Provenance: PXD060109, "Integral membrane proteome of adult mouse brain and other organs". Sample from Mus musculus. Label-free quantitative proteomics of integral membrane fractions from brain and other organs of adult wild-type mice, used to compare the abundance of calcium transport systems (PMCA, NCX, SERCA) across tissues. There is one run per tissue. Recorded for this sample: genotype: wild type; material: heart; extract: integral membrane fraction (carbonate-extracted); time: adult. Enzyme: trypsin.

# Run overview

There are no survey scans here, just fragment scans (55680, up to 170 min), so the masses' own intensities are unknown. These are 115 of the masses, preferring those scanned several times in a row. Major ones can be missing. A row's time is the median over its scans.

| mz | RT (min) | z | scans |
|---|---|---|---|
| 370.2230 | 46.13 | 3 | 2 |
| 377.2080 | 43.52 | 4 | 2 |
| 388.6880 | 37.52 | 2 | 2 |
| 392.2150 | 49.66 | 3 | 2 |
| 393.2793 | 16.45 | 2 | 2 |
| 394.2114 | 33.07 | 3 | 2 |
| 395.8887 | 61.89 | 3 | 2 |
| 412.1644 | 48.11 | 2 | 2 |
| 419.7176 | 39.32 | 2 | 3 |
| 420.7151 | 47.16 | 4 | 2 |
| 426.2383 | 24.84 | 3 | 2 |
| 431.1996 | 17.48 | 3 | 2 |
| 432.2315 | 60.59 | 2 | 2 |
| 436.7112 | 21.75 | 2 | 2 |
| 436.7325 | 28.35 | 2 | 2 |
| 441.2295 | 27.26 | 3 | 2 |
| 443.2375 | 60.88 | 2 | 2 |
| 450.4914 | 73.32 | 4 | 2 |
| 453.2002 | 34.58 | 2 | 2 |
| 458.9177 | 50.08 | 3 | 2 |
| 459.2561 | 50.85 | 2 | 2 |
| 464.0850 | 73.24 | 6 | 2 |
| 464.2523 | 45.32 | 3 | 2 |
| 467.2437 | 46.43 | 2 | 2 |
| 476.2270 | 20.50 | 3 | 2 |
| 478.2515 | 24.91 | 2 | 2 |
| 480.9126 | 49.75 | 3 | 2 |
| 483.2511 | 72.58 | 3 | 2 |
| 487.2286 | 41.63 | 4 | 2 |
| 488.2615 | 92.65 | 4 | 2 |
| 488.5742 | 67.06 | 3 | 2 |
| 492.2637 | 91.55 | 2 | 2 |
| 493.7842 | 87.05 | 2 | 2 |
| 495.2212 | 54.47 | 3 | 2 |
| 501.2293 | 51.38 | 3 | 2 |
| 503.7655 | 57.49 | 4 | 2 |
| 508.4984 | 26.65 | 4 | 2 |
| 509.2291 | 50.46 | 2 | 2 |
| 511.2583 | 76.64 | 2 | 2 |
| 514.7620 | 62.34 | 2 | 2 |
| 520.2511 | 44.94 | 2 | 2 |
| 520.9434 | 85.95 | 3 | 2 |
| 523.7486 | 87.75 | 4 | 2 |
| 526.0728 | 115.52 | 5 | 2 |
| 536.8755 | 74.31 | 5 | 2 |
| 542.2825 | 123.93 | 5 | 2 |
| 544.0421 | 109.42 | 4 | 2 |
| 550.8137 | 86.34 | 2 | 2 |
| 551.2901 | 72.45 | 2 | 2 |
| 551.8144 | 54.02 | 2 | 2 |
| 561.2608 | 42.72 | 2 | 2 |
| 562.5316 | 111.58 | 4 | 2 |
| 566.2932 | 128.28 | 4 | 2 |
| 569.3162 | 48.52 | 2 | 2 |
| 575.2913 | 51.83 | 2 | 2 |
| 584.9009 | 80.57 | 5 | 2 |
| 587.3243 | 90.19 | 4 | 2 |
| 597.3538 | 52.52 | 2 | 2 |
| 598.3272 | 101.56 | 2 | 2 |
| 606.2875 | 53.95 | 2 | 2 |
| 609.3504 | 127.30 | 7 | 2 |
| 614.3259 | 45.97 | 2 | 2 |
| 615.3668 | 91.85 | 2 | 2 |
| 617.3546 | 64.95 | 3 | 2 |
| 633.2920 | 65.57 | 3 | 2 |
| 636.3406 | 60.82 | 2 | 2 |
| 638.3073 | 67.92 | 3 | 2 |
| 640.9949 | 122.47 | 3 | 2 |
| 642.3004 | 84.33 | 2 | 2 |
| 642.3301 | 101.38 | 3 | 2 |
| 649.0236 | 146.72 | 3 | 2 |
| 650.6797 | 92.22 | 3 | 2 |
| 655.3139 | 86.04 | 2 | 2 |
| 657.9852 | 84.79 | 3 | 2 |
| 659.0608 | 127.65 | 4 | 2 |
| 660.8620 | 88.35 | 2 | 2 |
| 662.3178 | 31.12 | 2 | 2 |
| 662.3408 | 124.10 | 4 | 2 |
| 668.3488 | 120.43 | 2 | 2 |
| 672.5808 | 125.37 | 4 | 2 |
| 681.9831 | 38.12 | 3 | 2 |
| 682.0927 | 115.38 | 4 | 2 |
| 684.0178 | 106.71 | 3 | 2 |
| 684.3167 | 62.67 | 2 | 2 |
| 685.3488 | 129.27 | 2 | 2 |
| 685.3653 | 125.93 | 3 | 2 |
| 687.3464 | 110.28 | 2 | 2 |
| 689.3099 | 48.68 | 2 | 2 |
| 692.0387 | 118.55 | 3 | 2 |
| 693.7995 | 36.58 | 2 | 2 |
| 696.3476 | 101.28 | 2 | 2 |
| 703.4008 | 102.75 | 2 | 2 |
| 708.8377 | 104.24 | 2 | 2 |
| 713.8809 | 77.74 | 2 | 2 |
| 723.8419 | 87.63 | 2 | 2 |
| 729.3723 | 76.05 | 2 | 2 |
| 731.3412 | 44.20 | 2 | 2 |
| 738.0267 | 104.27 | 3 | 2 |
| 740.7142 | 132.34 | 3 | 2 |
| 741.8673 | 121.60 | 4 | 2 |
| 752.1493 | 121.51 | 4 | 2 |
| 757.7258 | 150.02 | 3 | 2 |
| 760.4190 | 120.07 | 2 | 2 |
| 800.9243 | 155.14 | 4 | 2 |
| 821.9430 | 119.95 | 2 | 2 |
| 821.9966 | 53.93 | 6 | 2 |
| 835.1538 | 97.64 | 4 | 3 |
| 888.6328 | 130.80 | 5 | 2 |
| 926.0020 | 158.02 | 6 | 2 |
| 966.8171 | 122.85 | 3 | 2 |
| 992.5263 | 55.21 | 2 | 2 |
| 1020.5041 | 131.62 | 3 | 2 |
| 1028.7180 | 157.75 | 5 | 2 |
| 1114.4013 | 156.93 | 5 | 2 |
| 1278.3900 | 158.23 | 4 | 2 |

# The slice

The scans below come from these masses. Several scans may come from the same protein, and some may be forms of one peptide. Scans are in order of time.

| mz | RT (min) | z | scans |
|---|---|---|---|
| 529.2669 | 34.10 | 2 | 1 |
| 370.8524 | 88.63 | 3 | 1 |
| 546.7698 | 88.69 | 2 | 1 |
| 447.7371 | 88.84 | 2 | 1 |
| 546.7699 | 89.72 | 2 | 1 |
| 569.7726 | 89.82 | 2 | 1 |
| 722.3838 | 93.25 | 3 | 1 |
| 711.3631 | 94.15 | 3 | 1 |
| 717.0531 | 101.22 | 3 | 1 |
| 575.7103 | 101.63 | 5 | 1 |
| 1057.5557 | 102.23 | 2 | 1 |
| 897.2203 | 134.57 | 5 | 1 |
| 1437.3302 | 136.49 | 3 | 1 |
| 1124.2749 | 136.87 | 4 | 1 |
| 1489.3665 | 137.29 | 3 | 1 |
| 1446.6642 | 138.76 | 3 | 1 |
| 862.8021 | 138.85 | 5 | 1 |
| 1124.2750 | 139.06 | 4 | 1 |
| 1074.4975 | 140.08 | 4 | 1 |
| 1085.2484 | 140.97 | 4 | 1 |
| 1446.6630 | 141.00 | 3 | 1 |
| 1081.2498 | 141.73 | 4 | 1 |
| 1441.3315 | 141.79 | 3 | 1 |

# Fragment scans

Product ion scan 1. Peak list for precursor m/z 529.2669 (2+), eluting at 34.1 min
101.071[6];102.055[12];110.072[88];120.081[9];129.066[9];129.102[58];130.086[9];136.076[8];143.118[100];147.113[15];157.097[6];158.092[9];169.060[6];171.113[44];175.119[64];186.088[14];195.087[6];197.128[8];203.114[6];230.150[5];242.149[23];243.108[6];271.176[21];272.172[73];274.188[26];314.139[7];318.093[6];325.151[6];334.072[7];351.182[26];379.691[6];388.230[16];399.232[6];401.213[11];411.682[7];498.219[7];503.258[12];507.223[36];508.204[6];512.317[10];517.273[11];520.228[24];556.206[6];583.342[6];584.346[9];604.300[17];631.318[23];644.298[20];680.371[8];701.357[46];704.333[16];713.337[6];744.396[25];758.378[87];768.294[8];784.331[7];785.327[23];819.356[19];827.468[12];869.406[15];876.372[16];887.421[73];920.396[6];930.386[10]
Peak labels: 175.119 y1 +R | 274.188 y2 +V | 388.230 y3 +N | 517.273 y4 +E | 604.300 y5 +S | 701.357 y6 +P | 351.182 y6++ | 758.378 y7 +G | 379.691 y7++ | 887.421 y8 +E | 171.113 b2 +AV | 158.092 y1-NH3 | 869.406 y8-H2O | 143.118 a2 | 102.055 Imm-E
Peptide matches:
1. AVEGPSENVR	99%

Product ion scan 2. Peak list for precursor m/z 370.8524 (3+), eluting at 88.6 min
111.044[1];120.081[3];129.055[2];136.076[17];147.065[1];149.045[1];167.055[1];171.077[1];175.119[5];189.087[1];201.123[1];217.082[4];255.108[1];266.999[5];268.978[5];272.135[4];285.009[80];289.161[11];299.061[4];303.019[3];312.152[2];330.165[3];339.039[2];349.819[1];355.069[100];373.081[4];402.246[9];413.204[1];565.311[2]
Peak labels: 175.119 y1 +R | 289.161 y2 +N | 402.246 y3 +L | 565.311 y4 +Y | 217.082 b2 +TD | 330.165 b3 +L | 272.135 y2-NH3 | 312.152 b3-H2O | 413.204 b4-H2O | 189.087 a2 | 136.076 Imm-Y
Peptide matches:
1. TDLTDYLNR	99%

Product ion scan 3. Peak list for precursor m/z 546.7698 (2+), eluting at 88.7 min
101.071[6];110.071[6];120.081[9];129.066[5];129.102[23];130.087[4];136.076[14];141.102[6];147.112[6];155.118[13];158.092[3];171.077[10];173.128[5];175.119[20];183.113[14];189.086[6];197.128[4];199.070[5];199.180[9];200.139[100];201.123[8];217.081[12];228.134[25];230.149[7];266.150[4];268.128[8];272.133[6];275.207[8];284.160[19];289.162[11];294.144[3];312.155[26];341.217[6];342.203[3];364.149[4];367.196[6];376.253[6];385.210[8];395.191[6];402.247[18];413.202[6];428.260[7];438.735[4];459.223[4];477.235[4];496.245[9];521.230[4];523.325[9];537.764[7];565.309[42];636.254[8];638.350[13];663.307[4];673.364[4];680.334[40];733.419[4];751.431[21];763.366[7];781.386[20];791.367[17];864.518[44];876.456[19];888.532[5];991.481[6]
Peak labels: nothing assigned
Peptide matches: none found

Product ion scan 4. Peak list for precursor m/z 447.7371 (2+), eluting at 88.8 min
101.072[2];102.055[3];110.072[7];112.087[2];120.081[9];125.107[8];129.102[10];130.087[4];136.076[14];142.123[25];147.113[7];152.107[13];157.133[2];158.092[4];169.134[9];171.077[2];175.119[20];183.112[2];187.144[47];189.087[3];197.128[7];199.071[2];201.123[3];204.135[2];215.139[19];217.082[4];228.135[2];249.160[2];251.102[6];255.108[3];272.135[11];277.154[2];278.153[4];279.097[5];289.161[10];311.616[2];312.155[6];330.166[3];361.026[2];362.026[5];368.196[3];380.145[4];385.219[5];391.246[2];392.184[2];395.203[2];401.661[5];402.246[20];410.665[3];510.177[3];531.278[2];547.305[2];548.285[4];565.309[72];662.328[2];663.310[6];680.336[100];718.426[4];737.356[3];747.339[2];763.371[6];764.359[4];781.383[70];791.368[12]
Compared with scan 2, this peptide measures about 216.08 Da lighter. Recurring here: scan 2's y1, y2, y3 and y4.
Peak labels: 175.119 y1 +R | 289.161 y2 +N | 402.246 y3 +L | 565.309 y4 +Y | 680.336 y5 +D | 781.383 y6 +T | 215.139 b2 +LT | 330.166 b3 +D | 158.092 y1-NH3 | 272.135 y2-NH3 | 385.219 y3-NH3 | 548.285 y4-NH3 | 662.328 y5-H2O | 663.310 y5-NH3 | 763.371 y6-H2O | 764.359 y6-NH3 | 197.128 b2-H2O | 312.155 b3-H2O | 187.144 a2 | 189.087 int. TD-CO | 199.071 int. TD-H2O | 217.082 int. TD | 228.135 int. LN | 249.160 int. YL-CO | 251.102 int. DY-CO | 277.154 int. YL | 279.097 int. DY | 380.145 int. TDY | 392.184 int. DYL | 112.087 Imm-R-NH3 | 136.076 Imm-Y
Peptide matches:
1. LTDYLNR	99%

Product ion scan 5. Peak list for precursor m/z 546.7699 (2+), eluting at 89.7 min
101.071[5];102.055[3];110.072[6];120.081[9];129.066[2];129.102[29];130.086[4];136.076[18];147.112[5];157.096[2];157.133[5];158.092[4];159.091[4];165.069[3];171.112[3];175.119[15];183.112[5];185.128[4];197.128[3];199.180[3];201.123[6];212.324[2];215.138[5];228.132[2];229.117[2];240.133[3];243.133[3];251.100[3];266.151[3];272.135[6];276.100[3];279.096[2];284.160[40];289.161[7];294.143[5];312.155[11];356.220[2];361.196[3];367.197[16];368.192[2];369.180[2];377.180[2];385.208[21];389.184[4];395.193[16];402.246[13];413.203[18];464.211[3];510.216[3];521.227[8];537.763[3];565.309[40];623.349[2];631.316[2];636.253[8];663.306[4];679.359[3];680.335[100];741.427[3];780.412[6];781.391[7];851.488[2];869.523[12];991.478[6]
Against scan 2, this peptide measures about 18.01 Da lighter. Shared peaks include that scan's y1, y2, y3 and y4. Shifted by that mass: scan 2's b3 to 312.155.
Peak labels: 175.119 y1 +R | 289.161 y2 +N | 402.246 y3 +L | 565.309 y4 +Y | 680.335 y5 +D | 991.478 y8 +D[Dehydrated]LT | 312.155 b3 +TD[Dehydrated]L | 413.203 b4 +T | 158.092 y1-NH3 | 272.135 y2-NH3 | 663.306 y5-NH3 | 294.143 b3-H2O | 395.193 b4-H2O | 510.216 b5-H2O | 284.160 a3 | 385.208 a4 | 537.763 precursor-H2O++ | 197.128 int. LT-H2O | 215.138 int. LT | 279.096 int. DY | 136.076 Imm-Y
Peptide matches:
1. TD[Dehydrated]LTDYLNR	85%
2. anything else	15%

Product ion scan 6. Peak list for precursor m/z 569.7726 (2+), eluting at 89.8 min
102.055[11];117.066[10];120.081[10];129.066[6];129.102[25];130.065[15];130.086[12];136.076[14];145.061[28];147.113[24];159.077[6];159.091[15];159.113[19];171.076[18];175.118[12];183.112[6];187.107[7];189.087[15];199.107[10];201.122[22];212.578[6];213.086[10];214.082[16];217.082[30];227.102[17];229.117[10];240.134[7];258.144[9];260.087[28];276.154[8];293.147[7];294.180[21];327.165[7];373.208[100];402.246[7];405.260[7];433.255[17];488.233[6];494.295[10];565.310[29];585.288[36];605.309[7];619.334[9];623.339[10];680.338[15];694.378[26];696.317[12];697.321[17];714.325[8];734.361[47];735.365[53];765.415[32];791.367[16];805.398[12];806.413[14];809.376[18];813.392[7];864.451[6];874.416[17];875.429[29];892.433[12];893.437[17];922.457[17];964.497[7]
Compared with scan 2, this peptide measures about 28.00 Da heavier. Recurring here: that scan's b2, y1, y3 and y4.
Peak labels: 175.118 y1 +R | 402.246 y3 +LN | 565.310 y4 +Y | 680.338 y5 +D | 809.376 y6 +T[Formyl] | 922.457 y7 +L | 217.082 b2 +TD | 791.367 y6-H2O | 189.087 a2 | 136.076 Imm-Y
Peptide matches:
1. TDLT[Formyl]DYLNR	90%

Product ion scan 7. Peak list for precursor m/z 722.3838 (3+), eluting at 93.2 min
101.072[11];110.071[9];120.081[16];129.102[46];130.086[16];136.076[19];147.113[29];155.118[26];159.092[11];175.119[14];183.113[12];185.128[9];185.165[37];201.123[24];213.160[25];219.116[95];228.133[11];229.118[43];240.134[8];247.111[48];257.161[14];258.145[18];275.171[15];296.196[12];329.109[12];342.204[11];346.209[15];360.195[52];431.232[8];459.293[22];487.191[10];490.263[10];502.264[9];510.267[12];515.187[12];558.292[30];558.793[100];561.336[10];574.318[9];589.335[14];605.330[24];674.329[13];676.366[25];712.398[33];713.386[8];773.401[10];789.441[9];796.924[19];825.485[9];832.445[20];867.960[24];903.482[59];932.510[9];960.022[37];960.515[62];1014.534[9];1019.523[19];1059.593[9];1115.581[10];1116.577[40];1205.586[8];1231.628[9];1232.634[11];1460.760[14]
Peak labels: 147.113 y1 +K | 275.171 y2 +Q | 346.209 y3 +A | 459.293 y4 +L | 574.318 y5 +D | 796.924 y14++ | 832.445 y15++ +A | 867.960 y16++ +A | 903.482 y17++ +A | 960.022 y18++ +L | 247.111 b2 +M[Oxidation]V | 360.195 b3 +L | 431.232 b4 +A | 502.264 b5 +A | 129.102 y1-H2O | 130.086 y1-NH3 | 257.161 y2-H2O | 258.145 y2-NH3 | 183.113 b2-CH4SO | 296.196 b3-CH4SO | 674.329 b13-H2O++ | 219.116 a2 | 342.204 int. LLD | 101.072 Imm-Q | 110.071 Imm-H | 960.515 y18++ 13C
Peptide matches:
1. M[Oxidation]VLAAAGGVEH[Carbamidomethyl]QQLLDLAQK	65%
2. M[Oxidation]VLAAAGGVE[Carbamidomethyl]HQQLLDLAQK	5%
3. anything else	30%
Same sequence; the site is what is uncertain.

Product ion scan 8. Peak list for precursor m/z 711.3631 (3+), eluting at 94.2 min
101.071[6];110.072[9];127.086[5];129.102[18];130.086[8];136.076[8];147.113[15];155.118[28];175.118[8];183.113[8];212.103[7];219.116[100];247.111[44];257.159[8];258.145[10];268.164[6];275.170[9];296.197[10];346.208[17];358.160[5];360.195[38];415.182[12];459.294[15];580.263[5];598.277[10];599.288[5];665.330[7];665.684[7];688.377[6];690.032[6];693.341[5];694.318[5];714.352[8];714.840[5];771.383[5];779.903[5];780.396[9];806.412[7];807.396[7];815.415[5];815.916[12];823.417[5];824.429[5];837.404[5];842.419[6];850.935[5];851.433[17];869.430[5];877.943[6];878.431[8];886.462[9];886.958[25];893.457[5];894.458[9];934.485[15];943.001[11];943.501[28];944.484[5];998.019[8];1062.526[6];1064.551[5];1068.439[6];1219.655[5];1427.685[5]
Peak labels: 147.113 y1 +K | 275.170 y2 +Q | 346.208 y3 +A | 459.294 y4 +L | 598.277 y5 +D[Cation:Al] | 780.396 y14++ | 815.916 y15++ +A | 851.433 y16++ +A | 886.958 y17++ +A | 943.501 y18++ +L | 247.111 b2 +M[Oxidation]V | 360.195 b3 +L | 837.404 b16++ | 129.102 y1-H2O | 130.086 y1-NH3 | 257.159 y2-H2O | 258.145 y2-NH3 | 580.263 y5-H2O | 693.341 y6-H2O | 934.485 y8-H2O | 665.330 y11-NH3++ | 714.352 y12-H2O++ | 771.383 y14-H2O++ | 807.396 y15-NH3++ | 842.419 y16-H2O++ | 877.943 y17-H2O++ | 878.431 y17-NH3++ | 183.113 b2-CH4SO | 296.197 b3-CH4SO | 219.116 a2 | 690.032 precursor-CH4SO+++ | 101.071 Imm-Q | 110.072 Imm-H
Peptide matches:
1. M[Oxidation]VLAAAGGVEHQQLLDLAQK with an aluminium ion in place of three protons (+23.958 Da) (unlocalised)	90%

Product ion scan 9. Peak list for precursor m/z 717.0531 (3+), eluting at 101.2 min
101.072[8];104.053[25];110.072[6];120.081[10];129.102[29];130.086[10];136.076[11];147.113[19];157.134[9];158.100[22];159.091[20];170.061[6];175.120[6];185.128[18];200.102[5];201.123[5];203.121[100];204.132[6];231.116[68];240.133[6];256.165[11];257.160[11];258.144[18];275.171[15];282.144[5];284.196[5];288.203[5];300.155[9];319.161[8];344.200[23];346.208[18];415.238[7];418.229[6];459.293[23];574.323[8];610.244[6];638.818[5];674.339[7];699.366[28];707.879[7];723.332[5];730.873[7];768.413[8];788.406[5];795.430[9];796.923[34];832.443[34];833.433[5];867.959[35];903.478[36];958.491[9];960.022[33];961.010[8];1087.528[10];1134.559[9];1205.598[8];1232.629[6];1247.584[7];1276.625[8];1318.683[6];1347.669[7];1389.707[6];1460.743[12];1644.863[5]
Against scan 8, this peptide measures about 17.07 Da heavier. Shared peaks include scan 8's y1, y2, y3 and y4.
Peak labels: 147.113 y1 +K | 275.171 y2 +Q | 346.208 y3 +A | 459.293 y4 +L | 574.323 y5 +D | 768.413 y13++ | 796.923 y14++ +G | 832.443 y15++ +A | 867.959 y16++ +A | 903.478 y17++ +A | 960.022 y18++ +L | 231.116 b2 +MV | 344.200 b3 +L | 415.238 b4 +A | 129.102 y1-H2O | 130.086 y1-NH3 | 257.160 y2-H2O | 258.144 y2-NH3 | 203.121 a2 | 157.134 int. LA-CO | 185.128 int. LA | 200.102 int. AQ | 256.165 int. LAA | 284.196 int. VLA | 300.155 int. DLA | 101.072 Imm-Q | 104.053 Imm-M | 110.072 Imm-H
Peptide matches:
1. MVLAAAGGVEH[Carbamidomethyl]QQLLDLAQK	65%
2. MVLAAAGGVE[Carbamidomethyl]HQQLLDLAQK	5%
3. anything else	30%
Same sequence; the site is what is uncertain.

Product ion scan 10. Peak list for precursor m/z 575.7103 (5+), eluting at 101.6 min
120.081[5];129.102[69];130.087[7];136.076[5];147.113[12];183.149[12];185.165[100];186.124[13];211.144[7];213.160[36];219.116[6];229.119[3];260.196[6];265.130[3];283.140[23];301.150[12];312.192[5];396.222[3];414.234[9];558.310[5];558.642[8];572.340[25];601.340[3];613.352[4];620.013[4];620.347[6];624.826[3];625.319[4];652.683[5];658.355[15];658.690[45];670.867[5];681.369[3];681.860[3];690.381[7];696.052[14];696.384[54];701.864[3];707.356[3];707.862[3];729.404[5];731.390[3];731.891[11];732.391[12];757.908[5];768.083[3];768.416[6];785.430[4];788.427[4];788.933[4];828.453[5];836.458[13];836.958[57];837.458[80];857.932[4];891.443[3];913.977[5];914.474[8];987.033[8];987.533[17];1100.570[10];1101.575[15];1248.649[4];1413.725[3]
Peak labels: 785.430 y7 | 613.352 y11++ | 670.867 y12++ +D | 768.083 y21+++ | 768.416 b9-H2O | 1248.649 b24-H2O++ | 219.116 a2
Peptide matches:
1. M[Oxidation]VLAAAGGVEHQQLLDLAQKHLSSVSR	60%
2. anything else	40%

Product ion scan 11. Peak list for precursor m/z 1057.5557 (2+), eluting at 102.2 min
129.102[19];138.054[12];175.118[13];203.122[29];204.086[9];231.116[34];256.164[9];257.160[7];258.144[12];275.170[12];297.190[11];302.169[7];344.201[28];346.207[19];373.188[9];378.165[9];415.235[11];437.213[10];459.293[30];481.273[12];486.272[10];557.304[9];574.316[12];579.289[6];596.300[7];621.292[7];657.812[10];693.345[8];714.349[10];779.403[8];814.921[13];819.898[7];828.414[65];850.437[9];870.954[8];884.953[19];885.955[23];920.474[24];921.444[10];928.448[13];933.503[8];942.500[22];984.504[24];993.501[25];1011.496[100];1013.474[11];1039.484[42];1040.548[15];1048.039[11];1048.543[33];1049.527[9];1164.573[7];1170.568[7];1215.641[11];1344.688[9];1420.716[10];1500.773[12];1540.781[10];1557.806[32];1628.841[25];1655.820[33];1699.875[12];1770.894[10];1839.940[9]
Against scan 8, this peptide measures about 17.97 Da lighter. Recurring here: scan 8's y2, y3 and y4. Moved by the same mass, divided by the ion's charge: that scan's b16++ to 828.414.
Peak labels: 275.170 y2 +QK | 346.207 y3 +A | 459.293 y4 +L | 574.316 y5 +D | 1344.688 y11 | 1500.773 y13 +GV | 1557.806 y14 +G | 779.403 y14++ | 1628.841 y15 +A | 814.921 y15++ | 1699.875 y16 +A | 850.437 y16++ | 1770.894 y17 +A | 885.955 y17++ | 942.500 y18++ +L | 231.116 b2 +MV | 344.201 b3 +L | 415.235 b4 +A | 486.272 b5 +A | 557.304 b6 +A | 921.444 b10 | 657.812 b13++ +HQQ | 714.349 b14++ +L | 1540.781 b15 +L | 1655.820 b16 +D | 828.414 b16++ | 884.953 b17++ +L | 1839.940 b18 +A | 920.474 b18++ | 984.504 b19++ +Q | 129.102 y1-H2O | 257.160 y2-H2O | 258.144 y2-NH3 | 933.503 y18-H2O++ | 819.898 b16-NH3++ | 203.122 a2 | 1048.543 precursor-H2O++ | 256.164 int. LAA
Peptide matches:
1. MVLAAAGGVEHQQLLDLAQK and a sodium ion in place of a proton (+21.982 Da), position not fixed by the fragments	90%

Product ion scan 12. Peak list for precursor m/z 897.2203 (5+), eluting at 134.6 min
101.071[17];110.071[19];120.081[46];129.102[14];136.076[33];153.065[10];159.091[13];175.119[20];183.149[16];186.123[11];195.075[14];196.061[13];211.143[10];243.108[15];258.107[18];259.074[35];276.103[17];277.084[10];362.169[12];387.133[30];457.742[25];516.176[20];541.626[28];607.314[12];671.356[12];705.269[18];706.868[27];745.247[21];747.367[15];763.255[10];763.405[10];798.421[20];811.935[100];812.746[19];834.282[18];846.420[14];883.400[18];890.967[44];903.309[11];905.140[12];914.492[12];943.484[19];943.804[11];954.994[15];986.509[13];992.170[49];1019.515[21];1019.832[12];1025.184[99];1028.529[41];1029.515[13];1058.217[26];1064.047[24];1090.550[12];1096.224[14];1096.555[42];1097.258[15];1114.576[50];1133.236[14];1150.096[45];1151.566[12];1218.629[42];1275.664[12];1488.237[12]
Peak labels: 175.119 y1 +R | 914.492 y8 | 457.742 y8++ | 607.314 y11++ +AVE | 671.356 y12++ +Q | 706.868 y13++ +A | 763.405 y14++ +L | 811.935 y15++ +P | 541.626 y15+++ | 890.967 y17++ +GT | 954.994 y18++ +Q | 1028.529 y19++ +F | 1064.047 y20++ +A | 1114.576 y21++ +T | 1150.096 y22++ +A | 1218.629 y23++ +H | 812.746 y23+++ | 992.170 y27+++ | 1025.184 y28+++ +V | 1058.217 y29+++ +V | 1096.224 y30+++ +N | 277.084 b2 +EM[Oxidation] | 763.255 b6 | 834.282 b7 +A | 1019.515 y19-H2O++ | 259.074 b2-H2O | 387.133 b3-H2O | 516.176 b4-H2O | 745.247 b6-H2O | 903.309 b8-H2O | 183.149 int. PL-CO | 211.143 int. PL | 243.108 int. QN | 258.107 int. QE | 276.103 int. M[Oxidation]Q | 362.169 int. VFD | 101.071 Imm-Q | 110.071 Imm-H | 120.081 Imm-F | 136.076 Imm-Y | 1096.555 y30+++ 13C
Peptide matches:
1. EM[Oxidation]QENDASM[Oxidation]QNVVFDYLHATAFQGTPLAQAVEGPSENVRR	99%

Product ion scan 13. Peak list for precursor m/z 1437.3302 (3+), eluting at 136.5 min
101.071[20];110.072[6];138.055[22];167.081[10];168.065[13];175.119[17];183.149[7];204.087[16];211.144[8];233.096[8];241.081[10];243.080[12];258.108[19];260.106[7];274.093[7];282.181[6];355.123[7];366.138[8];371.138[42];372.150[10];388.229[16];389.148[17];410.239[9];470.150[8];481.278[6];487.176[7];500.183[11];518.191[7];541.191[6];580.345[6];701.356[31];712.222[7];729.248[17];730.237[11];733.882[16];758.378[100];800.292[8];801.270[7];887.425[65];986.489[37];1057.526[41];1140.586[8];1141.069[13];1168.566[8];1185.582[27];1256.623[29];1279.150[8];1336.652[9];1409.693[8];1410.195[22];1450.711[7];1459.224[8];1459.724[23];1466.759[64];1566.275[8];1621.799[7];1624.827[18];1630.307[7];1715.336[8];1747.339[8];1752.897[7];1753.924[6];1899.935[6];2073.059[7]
Compared with scan 1, the neutral mass is about 3252.45 Da heavier. Recurring here: scan 1's y1, y3, y6, y7 and y8.
Peak labels: 175.119 y1 +R | 388.229 y3 +NV | 701.356 y6 +PSE | 758.378 y7 +G | 887.425 y8 +E | 986.489 y9 +V | 1057.526 y10 +A | 1185.582 y11 +Q | 1256.623 y12 +A | 1466.759 y14 +PL | 733.882 y14++ | 1624.827 y16 +GT | 1752.897 y17 +Q | 1409.693 y26++ | 1459.224 y27++ +V | 389.148 b3 +EMQ | 518.191 b4 +E | 1168.566 y11-NH3 | 1450.711 y27-NH3++ | 243.080 b2-H2O | 371.138 b3-H2O | 500.183 b4-H2O | 729.248 b6-H2O | 730.237 b6-NH3 | 800.292 b7-H2O | 801.270 b7-NH3 | 233.096 a2 | 183.149 int. PL-CO | 211.144 int. PL | 258.108 int. QE | 260.106 int. MQ | 282.181 int. PLA | 372.150 int. QEN | 410.239 int. PLAQ | 481.278 int. PLAQA | 487.176 int. QEND | 580.345 int. PLAQAV | 101.071 Imm-Q | 110.072 Imm-H | 1410.195 y26++ 13C | 1459.724 y27++ 13C
Peptide matches:
1. EMQENDASM[Oxidation]QNVVFDYLHATAFQGTPLAQAVEGPSENVR	90%

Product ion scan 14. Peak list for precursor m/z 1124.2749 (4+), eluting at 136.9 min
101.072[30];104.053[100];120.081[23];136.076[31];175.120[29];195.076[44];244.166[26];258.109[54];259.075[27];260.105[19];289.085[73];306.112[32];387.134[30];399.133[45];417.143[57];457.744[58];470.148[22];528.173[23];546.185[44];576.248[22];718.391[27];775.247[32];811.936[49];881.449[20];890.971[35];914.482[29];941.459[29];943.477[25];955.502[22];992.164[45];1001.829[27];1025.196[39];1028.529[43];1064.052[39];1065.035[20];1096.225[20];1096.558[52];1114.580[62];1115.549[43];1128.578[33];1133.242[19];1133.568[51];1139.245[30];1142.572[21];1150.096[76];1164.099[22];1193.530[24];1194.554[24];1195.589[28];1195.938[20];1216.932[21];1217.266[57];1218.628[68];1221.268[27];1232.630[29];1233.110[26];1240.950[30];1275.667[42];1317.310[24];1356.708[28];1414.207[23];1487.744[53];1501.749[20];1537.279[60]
Compared with scan 12, the neutral mass is about 12.01 Da heavier. Recurring here: scan 12's y19++, y20++, y21++, y22++, y23++, y27+++, y28+++ and y30+++. Shifted by that mass: that scan's b2 to 289.085, b6 to 775.247.
Peak labels: 175.120 y1 +R | 914.482 y8 | 457.744 y8++ | 811.936 y15++ | 890.971 y17++ +GT | 1028.529 y19++ +FQ | 1064.052 y20++ +A | 1114.580 y21++ +T | 1150.096 y22++ +A | 1218.628 y23++ +H | 1356.708 y25++ +YL | 1414.207 y26++ +D | 1487.744 y27++ +F | 992.164 y27+++ | 1537.279 y28++ +V | 1025.196 y28+++ | 1096.225 y30+++ +NV | 1216.932 y33+++ +SM[Oxidation]Q | 289.085 b2 +[Formyl]-EM | 417.143 b3 +Q | 546.185 b4 +E | 775.247 b6 +ND | 399.133 b3-H2O | 528.173 b4-H2O | 258.109 int. QE | 260.105 int. MQ | 306.112 int. ASM[Oxidation] | 101.072 Imm-Q | 104.053 Imm-M | 120.081 Imm-F | 136.076 Imm-Y | 1096.558 y30+++ 13C | 1217.266 y33+++ 13C
Peptide matches:
1. [Formyl]-EMQENDASM[Oxidation]QNVVFDYLHATAFQGTPLAQAVEGPSENVRR	85%
2. anything else	15%

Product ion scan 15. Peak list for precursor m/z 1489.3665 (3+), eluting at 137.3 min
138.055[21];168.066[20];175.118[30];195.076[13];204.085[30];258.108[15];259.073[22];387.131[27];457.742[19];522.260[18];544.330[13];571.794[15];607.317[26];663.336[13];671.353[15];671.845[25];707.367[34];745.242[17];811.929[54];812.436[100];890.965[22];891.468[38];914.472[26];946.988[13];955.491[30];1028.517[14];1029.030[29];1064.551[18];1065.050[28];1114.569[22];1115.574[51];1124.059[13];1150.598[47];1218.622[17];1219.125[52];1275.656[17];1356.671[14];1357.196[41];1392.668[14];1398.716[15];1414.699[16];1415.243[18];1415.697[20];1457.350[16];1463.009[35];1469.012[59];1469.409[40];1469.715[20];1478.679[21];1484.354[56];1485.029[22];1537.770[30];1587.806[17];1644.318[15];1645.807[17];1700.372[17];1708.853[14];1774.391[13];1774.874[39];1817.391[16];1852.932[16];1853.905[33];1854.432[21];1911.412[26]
Relative to scan 12, the neutral mass is about 15.99 Da lighter. Shared peaks include that scan's y8++, y11++, y12++, y15++, y17++, y19++, y21++ and y23++.
Peak labels: 175.118 y1 +R | 544.330 y4 +NVR | 914.472 y8 | 457.742 y8++ | 522.260 y9++ +E | 571.794 y10++ +V | 607.317 y11++ +A | 671.353 y12++ +Q | 811.929 y15++ +PLA | 890.965 y17++ +GT | 1028.517 y19++ +FQ | 1114.569 y21++ +TA | 1218.622 y23++ +HA | 1356.671 y25++ +YL | 259.073 b2-H2O | 387.131 b3-H2O | 745.242 b6-H2O | 812.436 y15++ 13C | 891.468 y17++ 13C
Peptide matches:
1. EM[Oxidation]QENDASMQNVVFDYLHATAFQGTPLAQAVEGPSENVRR	90%

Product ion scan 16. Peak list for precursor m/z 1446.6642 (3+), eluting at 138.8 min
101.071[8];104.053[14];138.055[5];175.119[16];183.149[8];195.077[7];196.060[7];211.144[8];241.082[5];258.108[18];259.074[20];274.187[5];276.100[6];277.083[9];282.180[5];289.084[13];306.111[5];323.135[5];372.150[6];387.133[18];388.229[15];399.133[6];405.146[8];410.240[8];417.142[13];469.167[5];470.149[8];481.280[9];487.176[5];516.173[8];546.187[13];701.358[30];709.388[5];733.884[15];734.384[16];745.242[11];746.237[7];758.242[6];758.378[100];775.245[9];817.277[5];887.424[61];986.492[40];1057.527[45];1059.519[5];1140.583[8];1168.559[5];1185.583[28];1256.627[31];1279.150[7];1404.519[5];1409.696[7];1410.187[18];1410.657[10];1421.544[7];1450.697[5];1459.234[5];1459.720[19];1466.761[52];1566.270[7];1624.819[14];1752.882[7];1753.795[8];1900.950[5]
Against scan 13, the neutral mass is about 28.00 Da heavier. Recurring here: that scan's y11, y12, y14, y14++, y16, y17, y26++ and y27++. Moved by the same mass: scan 13's b3 to 417.142, b4 to 546.187.
Peak labels: 175.119 y1 +R | 274.187 y2 +V | 388.229 y3 +N | 701.358 y6 +PSE | 758.378 y7 +G | 887.424 y8 +E | 986.492 y9 +V | 1057.527 y10 +A | 1185.583 y11 +Q | 1256.627 y12 +A | 1466.761 y14 +PL | 733.884 y14++ | 1624.819 y16 +GT | 1752.882 y17 +Q | 1140.583 y22++ | 1409.696 y26++ | 1459.234 y27++ +V | 289.084 b2 +[Formyl]-EM | 417.142 b3 +Q | 546.187 b4 +E | 775.245 b6 +ND | 1421.544 b12 | 1168.559 y11-NH3 | 1450.697 y27-NH3++ | 399.133 b3-H2O | 1404.519 b12-NH3 | 183.149 int. PL-CO | 211.144 int. PL | 258.108 int. QE | 276.100 int. M[Oxidation]Q | 282.180 int. PLA | 306.111 int. ASM[Oxidation] | 372.150 int. QEN | 410.240 int. PLAQ | 481.280 int. PLAQA | 487.176 int. QEND | 101.071 Imm-Q | 104.053 Imm-M | 734.384 y14++ 13C | 1410.187 y26++ 13C
Peptide matches:
1. [Formyl]-EMQENDASM[Oxidation]QNVVFDYLHATAFQGTPLAQAVEGPSENVR	75%
2. anything else	25%

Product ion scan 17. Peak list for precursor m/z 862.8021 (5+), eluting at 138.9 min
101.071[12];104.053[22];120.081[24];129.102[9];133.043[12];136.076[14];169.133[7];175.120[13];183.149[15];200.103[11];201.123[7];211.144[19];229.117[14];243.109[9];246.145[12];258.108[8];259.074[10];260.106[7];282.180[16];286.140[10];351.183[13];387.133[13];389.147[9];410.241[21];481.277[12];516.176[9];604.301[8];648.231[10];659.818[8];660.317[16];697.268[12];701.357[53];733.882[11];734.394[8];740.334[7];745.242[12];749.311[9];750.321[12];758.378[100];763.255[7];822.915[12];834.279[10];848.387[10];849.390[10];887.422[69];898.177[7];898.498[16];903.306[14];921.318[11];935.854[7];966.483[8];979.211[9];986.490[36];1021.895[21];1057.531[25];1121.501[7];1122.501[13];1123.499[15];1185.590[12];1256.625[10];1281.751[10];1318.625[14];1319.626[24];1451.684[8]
Same neutral mass as scan 13, in a different charge state, but 2 min later. A modification may sit on another residue here, which would move the fragments between the two sites. The peaks in common include scan 13's y6, y7, y8, y9, y10, y11, y12 and y14++.
Peak labels: 175.120 y1 +R | 604.301 y5 | 701.357 y6 +P | 351.183 y6++ | 758.378 y7 +G | 887.422 y8 +E | 986.490 y9 +V | 1057.531 y10 +A | 1185.590 y11 +Q | 1256.625 y12 +A | 733.882 y14++ +PL | 648.231 b5 | 763.255 b6 +D | 921.318 b8 +AS | 259.074 b2-H2O | 387.133 b3-H2O | 516.176 b4-H2O | 745.242 b6-H2O | 903.306 b8-H2O | 183.149 int. PL-CO | 200.103 int. AQ | 201.123 int. VE-CO | 211.144 int. PL | 229.117 int. VE | 243.109 int. QN | 258.108 int. QE | 260.106 int. MQ | 282.180 int. PLA | 286.140 int. VEG | 410.241 int. PLAQ | 481.277 int. PLAQA | 101.071 Imm-Q | 104.053 Imm-M | 120.081 Imm-F | 136.076 Imm-Y
Peptide matches:
1. EM[Oxidation]QENDASMQNVVFDYLHATAFQGTPLAQAVEGPSENVR	90%

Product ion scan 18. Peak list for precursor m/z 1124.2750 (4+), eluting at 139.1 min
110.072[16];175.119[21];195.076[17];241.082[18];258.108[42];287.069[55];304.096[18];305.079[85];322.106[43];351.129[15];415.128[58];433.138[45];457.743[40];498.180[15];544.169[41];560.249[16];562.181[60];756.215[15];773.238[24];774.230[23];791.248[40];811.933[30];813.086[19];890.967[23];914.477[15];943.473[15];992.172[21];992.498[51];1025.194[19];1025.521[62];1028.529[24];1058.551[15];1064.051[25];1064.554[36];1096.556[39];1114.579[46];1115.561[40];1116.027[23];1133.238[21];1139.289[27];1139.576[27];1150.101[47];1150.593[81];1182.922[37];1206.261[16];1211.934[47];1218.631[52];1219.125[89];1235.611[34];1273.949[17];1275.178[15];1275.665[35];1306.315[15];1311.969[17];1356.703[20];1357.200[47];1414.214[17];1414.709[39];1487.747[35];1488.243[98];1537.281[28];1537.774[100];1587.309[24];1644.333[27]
Peak labels: 175.119 y1 +R | 914.477 y8 | 457.743 y8++ | 811.933 y15++ | 890.967 y17++ +GT | 1028.529 y19++ +FQ | 1064.051 y20++ +A | 1114.579 y21++ +T | 1150.101 y22++ +A | 1218.631 y23++ +H | 1275.178 y24++ +L | 1356.703 y25++ +Y | 1414.214 y26++ +D | 1487.747 y27++ +F | 992.172 y27+++ | 1537.281 y28++ +V | 1025.194 y28+++ | 305.079 b2 +[Formyl]-EM[Oxidation] | 433.138 b3 +Q | 562.181 b4 +E | 791.248 b6 +ND | 1025.521 y9-H2O | 241.082 b2-CH4SO | 287.069 b2-H2O | 415.128 b3-H2O | 498.180 b4-CH4SO | 544.169 b4-H2O | 773.238 b6-H2O | 774.230 b6-NH3 | 258.108 int. QE | 110.072 Imm-H | 992.498 y27+++ 13C | 1064.554 y20++ 13C | 1150.593 y22++ 13C | 1219.125 y23++ 13C | 1357.200 y25++ 13C | 1414.709 y26++ 13C | 1488.243 y27++ 13C | 1537.774 y28++ 13C
Peptide matches:
1. [Formyl]-EM[Oxidation]QENDASMQNVVFDYLHATAFQGTPLAQAVEGPSENVRR	40%
2. anything else	60%

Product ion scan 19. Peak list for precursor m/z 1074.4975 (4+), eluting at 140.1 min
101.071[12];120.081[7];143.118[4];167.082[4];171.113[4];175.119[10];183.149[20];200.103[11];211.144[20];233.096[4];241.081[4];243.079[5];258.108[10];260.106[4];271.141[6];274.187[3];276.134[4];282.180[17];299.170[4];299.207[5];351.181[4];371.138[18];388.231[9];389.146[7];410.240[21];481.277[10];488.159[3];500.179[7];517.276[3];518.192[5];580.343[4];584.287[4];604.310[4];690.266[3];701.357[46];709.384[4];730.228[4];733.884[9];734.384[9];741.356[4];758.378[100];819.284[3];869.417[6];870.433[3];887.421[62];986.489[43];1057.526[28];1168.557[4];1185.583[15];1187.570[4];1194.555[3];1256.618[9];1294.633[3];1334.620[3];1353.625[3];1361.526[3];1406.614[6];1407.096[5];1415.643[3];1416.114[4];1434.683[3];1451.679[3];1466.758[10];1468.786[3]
Compared with scan 13, the neutral mass is about 15.01 Da lighter. Recurring here: that scan's y7, y8, y9, y10, y11, y12, y14 and y14++.
Peak labels: 175.119 y1 +R | 274.187 y2 +V | 388.231 y3 +N | 517.276 y4 +E | 604.310 y5 +S | 701.357 y6 +P | 351.181 y6++ | 758.378 y7 +G | 887.421 y8 +E | 986.489 y9 +V | 1057.526 y10 +A | 1185.583 y11 +Q | 1256.618 y12 +A | 1466.758 y14 +PL | 733.884 y14++ | 389.146 b3 +EMQ | 518.192 b4 +E | 819.284 b7 +N[Deamidated]DA | 741.356 y7-NH3 | 869.417 y8-H2O | 1168.557 y11-NH3 | 584.287 y11-H2O++ | 243.079 b2-H2O | 371.138 b3-H2O | 500.179 b4-H2O | 730.228 b6-H2O | 233.096 a2 | 143.118 int. AV-CO | 171.113 int. AV | 183.149 int. PL-CO | 200.103 int. AQ | 211.144 int. PL | 258.108 int. QE | 260.106 int. MQ | 271.141 int. AQA | 276.134 int. FQ | 282.180 int. PLA | 299.170 int. QAV | 410.240 int. PLAQ | 481.277 int. PLAQA | 488.159 int. QEN[Deamidated]D | 580.343 int. PLAQAV | 101.071 Imm-Q | 120.081 Imm-F | 734.384 y14++ 13C
Peptide matches:
1. EMQEN[Deamidated]DASMQNVVFDYLHATAFQGTPLAQAVEGPSENVR	70%
2. EMQENDASMQN[Deamidated]VVFDYLHATAFQGTPLAQAVEGPSENVR	10%
3. anything else	20%
Same sequence; the site is what is uncertain.

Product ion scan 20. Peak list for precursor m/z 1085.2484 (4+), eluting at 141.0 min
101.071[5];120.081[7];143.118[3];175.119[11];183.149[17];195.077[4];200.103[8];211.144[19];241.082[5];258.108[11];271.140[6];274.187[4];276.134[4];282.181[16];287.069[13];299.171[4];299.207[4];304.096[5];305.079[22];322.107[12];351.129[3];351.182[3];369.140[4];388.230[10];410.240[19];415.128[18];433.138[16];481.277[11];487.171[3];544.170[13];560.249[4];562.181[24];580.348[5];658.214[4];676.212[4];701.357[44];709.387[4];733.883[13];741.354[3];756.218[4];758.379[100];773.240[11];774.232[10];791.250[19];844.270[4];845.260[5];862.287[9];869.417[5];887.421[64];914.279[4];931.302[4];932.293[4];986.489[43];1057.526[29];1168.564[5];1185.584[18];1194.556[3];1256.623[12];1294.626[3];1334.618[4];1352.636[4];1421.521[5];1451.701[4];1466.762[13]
Peak labels: 175.119 y1 +R | 274.187 y2 +V | 388.230 y3 +N | 701.357 y6 +PSE | 351.182 y6++ | 758.379 y7 +G | 887.421 y8 +E | 986.489 y9 +V | 1057.526 y10 +A | 1185.584 y11 +Q | 1256.623 y12 +A | 1466.762 y14 +PL | 733.883 y14++ | 305.079 b2 +[Formyl]-EM[Oxidation] | 433.138 b3 +Q | 562.181 b4 +E | 791.250 b6 +ND | 862.287 b7 +A | 1421.521 b12 | 741.354 y7-NH3 | 869.417 y8-H2O | 1168.564 y11-NH3 | 241.082 b2-CH4SO | 287.069 b2-H2O | 369.140 b3-CH4SO | 415.128 b3-H2O | 544.170 b4-H2O | 658.214 b5-H2O | 773.240 b6-H2O | 844.270 b7-H2O | 845.260 b7-NH3 | 931.302 b8-H2O | 932.293 b8-NH3 | 183.149 int. PL-CO | 200.103 int. AQ | 211.144 int. PL | 258.108 int. QE | 271.140 int. AQA | 276.134 int. FQ | 282.181 int. PLA | 299.171 int. QAV | 410.240 int. PLAQ | 481.277 int. PLAQA | 580.348 int. PLAQAV | 101.071 Imm-Q | 120.081 Imm-F
Peptide matches:
1. [Formyl]-EM[Oxidation]QENDASMQNVVFDYLHATAFQGTPLAQAVEGPSENVR	35%
2. anything else	65%

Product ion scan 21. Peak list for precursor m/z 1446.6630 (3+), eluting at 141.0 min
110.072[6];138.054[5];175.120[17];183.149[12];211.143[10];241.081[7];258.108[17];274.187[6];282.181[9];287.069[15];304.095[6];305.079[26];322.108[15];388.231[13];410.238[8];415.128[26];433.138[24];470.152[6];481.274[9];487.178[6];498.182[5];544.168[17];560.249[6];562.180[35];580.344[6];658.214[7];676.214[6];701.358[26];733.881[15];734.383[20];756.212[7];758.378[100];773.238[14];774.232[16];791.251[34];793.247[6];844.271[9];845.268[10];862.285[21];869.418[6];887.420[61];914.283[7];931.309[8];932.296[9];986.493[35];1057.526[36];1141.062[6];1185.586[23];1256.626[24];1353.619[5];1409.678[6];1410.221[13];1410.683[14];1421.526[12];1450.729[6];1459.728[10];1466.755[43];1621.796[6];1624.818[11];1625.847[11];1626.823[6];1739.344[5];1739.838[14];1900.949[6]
Compared with scan 17, the neutral mass is about 27.99 Da heavier. The peaks in common include scan 17's y6, y7, y8, y9, y10, y11, y12 and y14++. Moved by the same mass: scan 17's b6 to 791.251.
Peak labels: 175.120 y1 +R | 274.187 y2 +V | 388.231 y3 +N | 701.358 y6 +PSE | 758.378 y7 +G | 887.420 y8 +E | 986.493 y9 +V | 1057.526 y10 +A | 1185.586 y11 +Q | 1256.626 y12 +A | 1466.755 y14 +PL | 733.881 y14++ | 1624.818 y16 +GT | 1409.678 y26++ | 305.079 b2 +[Formyl]-EM[Oxidation] | 433.138 b3 +Q | 562.180 b4 +E | 791.251 b6 +ND | 862.285 b7 +A | 1421.526 b12 | 869.418 y8-H2O | 241.081 b2-CH4SO | 287.069 b2-H2O | 415.128 b3-H2O | 498.182 b4-CH4SO | 544.168 b4-H2O | 658.214 b5-H2O | 773.238 b6-H2O | 774.232 b6-NH3 | 844.271 b7-H2O | 845.268 b7-NH3 | 931.309 b8-H2O | 932.296 b8-NH3 | 183.149 int. PL-CO | 211.143 int. PL | 258.108 int. QE | 282.181 int. PLA | 410.238 int. PLAQ | 481.274 int. PLAQA | 487.178 int. QEND | 580.344 int. PLAQAV | 110.072 Imm-H | 734.383 y14++ 13C
Peptide matches:
1. [Formyl]-EM[Oxidation]QENDASMQNVVFDYLHATAFQGTPLAQAVEGPSENVR	80%
2. anything else	20%

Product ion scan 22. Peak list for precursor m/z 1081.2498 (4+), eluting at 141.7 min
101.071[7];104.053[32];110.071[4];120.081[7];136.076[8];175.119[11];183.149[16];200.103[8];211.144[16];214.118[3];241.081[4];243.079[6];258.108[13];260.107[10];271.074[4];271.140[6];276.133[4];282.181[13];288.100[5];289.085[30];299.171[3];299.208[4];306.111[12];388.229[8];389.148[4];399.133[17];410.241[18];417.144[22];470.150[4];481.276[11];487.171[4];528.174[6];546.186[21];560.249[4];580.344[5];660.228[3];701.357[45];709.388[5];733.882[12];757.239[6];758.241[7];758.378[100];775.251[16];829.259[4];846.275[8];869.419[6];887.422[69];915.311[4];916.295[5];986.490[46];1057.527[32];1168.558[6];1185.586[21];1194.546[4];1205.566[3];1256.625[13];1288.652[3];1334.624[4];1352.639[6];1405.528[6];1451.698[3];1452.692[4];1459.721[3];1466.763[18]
Peak labels: 175.119 y1 +R | 388.229 y3 +NV | 701.357 y6 +PSE | 758.378 y7 +G | 887.422 y8 +E | 986.490 y9 +V | 1057.527 y10 +A | 1185.586 y11 +Q | 1256.625 y12 +A | 1466.763 y14 +PL | 733.882 y14++ | 289.085 b2 +[Formyl]-EM | 417.144 b3 +Q | 546.186 b4 +E | 660.228 b5 +N | 775.251 b6 +D | 1405.528 b12 | 869.419 y8-H2O | 1168.558 y11-NH3 | 271.074 b2-H2O | 399.133 b3-H2O | 528.174 b4-H2O | 757.239 b6-H2O | 829.259 b7-NH3 | 915.311 b8-H2O | 916.295 b8-NH3 | 389.148 a3 | 183.149 int. PL-CO | 200.103 int. AQ | 211.144 int. PL | 214.118 int. NV | 258.108 int. QE | 260.107 int. MQ | 271.140 int. AQA | 276.133 int. FQ | 282.181 int. PLA | 299.171 int. QAV | 410.241 int. PLAQ | 481.276 int. PLAQA | 580.344 int. PLAQAV | 101.071 Imm-Q | 104.053 Imm-M | 110.071 Imm-H | 120.081 Imm-F | 136.076 Imm-Y
Peptide matches:
1. [Formyl]-EMQENDASMQNVVFDYLHATAFQGTPLAQAVEGPSENVR	30%
2. anything else	70%

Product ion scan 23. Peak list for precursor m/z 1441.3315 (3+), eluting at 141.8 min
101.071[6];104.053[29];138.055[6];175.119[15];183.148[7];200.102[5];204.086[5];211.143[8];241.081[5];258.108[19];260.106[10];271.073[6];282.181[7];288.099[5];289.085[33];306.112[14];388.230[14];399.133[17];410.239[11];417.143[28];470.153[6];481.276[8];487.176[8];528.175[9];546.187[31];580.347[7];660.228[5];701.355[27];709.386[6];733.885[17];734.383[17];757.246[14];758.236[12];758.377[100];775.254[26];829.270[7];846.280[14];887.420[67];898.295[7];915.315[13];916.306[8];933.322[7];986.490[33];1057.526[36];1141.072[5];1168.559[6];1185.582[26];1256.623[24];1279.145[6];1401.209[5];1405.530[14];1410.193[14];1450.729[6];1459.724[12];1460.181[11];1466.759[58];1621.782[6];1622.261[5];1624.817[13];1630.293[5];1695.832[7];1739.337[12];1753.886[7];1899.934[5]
Relative to scan 17, the neutral mass is about 12.00 Da heavier. The peaks in common include scan 17's y6, y7, y8, y9, y10, y11, y12 and y14++. Moved by the same mass: scan 17's b5 to 660.228, b6 to 775.254, b8 to 933.322.
Peak labels: 175.119 y1 +R | 388.230 y3 +NV | 701.355 y6 +PSE | 758.377 y7 +G | 887.420 y8 +E | 986.490 y9 +V | 1057.526 y10 +A | 1185.582 y11 +Q | 1256.623 y12 +A | 1466.759 y14 +PL | 733.885 y14++ | 1624.817 y16 +GT | 1899.934 y18 +FQ | 289.085 b2 +[Formyl]-EM | 417.143 b3 +Q | 546.187 b4 +E | 660.228 b5 +N | 775.254 b6 +D | 933.322 b8 +AS | 1405.530 b12 | 1168.559 y11-NH3 | 271.073 b2-H2O | 399.133 b3-H2O | 528.175 b4-H2O | 757.246 b6-H2O | 829.270 b7-NH3 | 915.315 b8-H2O | 916.306 b8-NH3 | 183.148 int. PL-CO | 200.102 int. AQ | 211.143 int. PL | 258.108 int. QE | 260.106 int. MQ | 282.181 int. PLA | 410.239 int. PLAQ | 481.276 int. PLAQA | 487.176 int. QEND | 580.347 int. PLAQAV | 101.071 Imm-Q | 104.053 Imm-M | 734.383 y14++ 13C
Peptide matches:
1. [Formyl]-EMQENDASMQNVVFDYLHATAFQGTPLAQAVEGPSENVR	70%
2. anything else	30%

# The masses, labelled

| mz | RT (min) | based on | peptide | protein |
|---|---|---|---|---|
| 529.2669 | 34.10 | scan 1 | AVEGPSENVR | Uqcrc1 |
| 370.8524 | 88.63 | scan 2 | TDLTDYLNR | Uqcrc1 |
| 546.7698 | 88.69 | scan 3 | unknown | - |
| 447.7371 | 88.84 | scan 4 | LTDYLNR | Uqcrc1 |
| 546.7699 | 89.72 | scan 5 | TD[Dehydrated]LTDYLNR | Uqcrc1 |
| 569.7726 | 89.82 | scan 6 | TDLT[Formyl]DYLNR | Uqcrc1 |
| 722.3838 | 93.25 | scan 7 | M[Oxidation]VLAAAGGVEH[Carbamidomethyl]QQLLDLAQK (uncertain) | Uqcrc1, if the peptide is right |
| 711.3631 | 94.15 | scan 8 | M[Oxidation]VLAAAGGVEHQQLLDLAQK, carrying an aluminium ion in place of three protons (+23.958 Da) at an undetermined site | Uqcrc1 |
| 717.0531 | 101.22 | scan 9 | MVLAAAGGVEH[Carbamidomethyl]QQLLDLAQK (uncertain) | Uqcrc1, if the peptide is right |
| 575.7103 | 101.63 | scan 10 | M[Oxidation]VLAAAGGVEHQQLLDLAQKHLSSVSR (uncertain) | Uqcrc1, if the peptide is right |
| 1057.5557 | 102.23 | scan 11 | MVLAAAGGVEHQQLLDLAQK with a sodium ion in place of a proton (+21.982 Da) (unlocalised) | Uqcrc1 |
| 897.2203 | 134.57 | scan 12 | EM[Oxidation]QENDASM[Oxidation]QNVVFDYLHATAFQGTPLAQAVEGPSENVRR | Uqcrc1 |
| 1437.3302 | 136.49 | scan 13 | EMQENDASM[Oxidation]QNVVFDYLHATAFQGTPLAQAVEGPSENVR | Uqcrc1 |
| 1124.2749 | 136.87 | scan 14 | [Formyl]-EMQENDASM[Oxidation]QNVVFDYLHATAFQGTPLAQAVEGPSENVRR | Uqcrc1 |
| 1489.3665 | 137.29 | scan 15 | EM[Oxidation]QENDASMQNVVFDYLHATAFQGTPLAQAVEGPSENVRR | Uqcrc1 |
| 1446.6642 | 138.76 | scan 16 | [Formyl]-EMQENDASM[Oxidation]QNVVFDYLHATAFQGTPLAQAVEGPSENVR (uncertain) | Uqcrc1, if the peptide is right |
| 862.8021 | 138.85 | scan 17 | EM[Oxidation]QENDASMQNVVFDYLHATAFQGTPLAQAVEGPSENVR | Uqcrc1 |
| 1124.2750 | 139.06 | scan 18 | [Formyl]-EM[Oxidation]QENDASMQNVVFDYLHATAFQGTPLAQAVEGPSENVRR (only a guess) | Uqcrc1, if the peptide is right |
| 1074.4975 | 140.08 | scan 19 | EMQEN[Deamidated]DASMQNVVFDYLHATAFQGTPLAQAVEGPSENVR (uncertain) | Uqcrc1, if the peptide is right |
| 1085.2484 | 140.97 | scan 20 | [Formyl]-EM[Oxidation]QENDASMQNVVFDYLHATAFQGTPLAQAVEGPSENVR (only a guess) | Uqcrc1, if the peptide is right |
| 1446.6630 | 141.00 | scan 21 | [Formyl]-EM[Oxidation]QENDASMQNVVFDYLHATAFQGTPLAQAVEGPSENVR (uncertain) | Uqcrc1, if the peptide is right |
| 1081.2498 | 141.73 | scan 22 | [Formyl]-EMQENDASMQNVVFDYLHATAFQGTPLAQAVEGPSENVR (only a guess) | Uqcrc1, if the peptide is right |
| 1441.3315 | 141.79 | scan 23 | [Formyl]-EMQENDASMQNVVFDYLHATAFQGTPLAQAVEGPSENVR (uncertain) | Uqcrc1, if the peptide is right |

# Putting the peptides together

- Scans 1, 2, 4, 5, 6, 8, 11, 12, 13, 14, 15 and 17: 6 peptides of Cytochrome b-c1 complex subunit 1, mitochondrial (Uqcrc1, Q9CZ13). These scans cover residues 171-210, 214-222 and 229-248 of its 480 residues. Scans 7, 9, 10, 16, 18, 19, 20, 21, 22 and 23 may belong here too.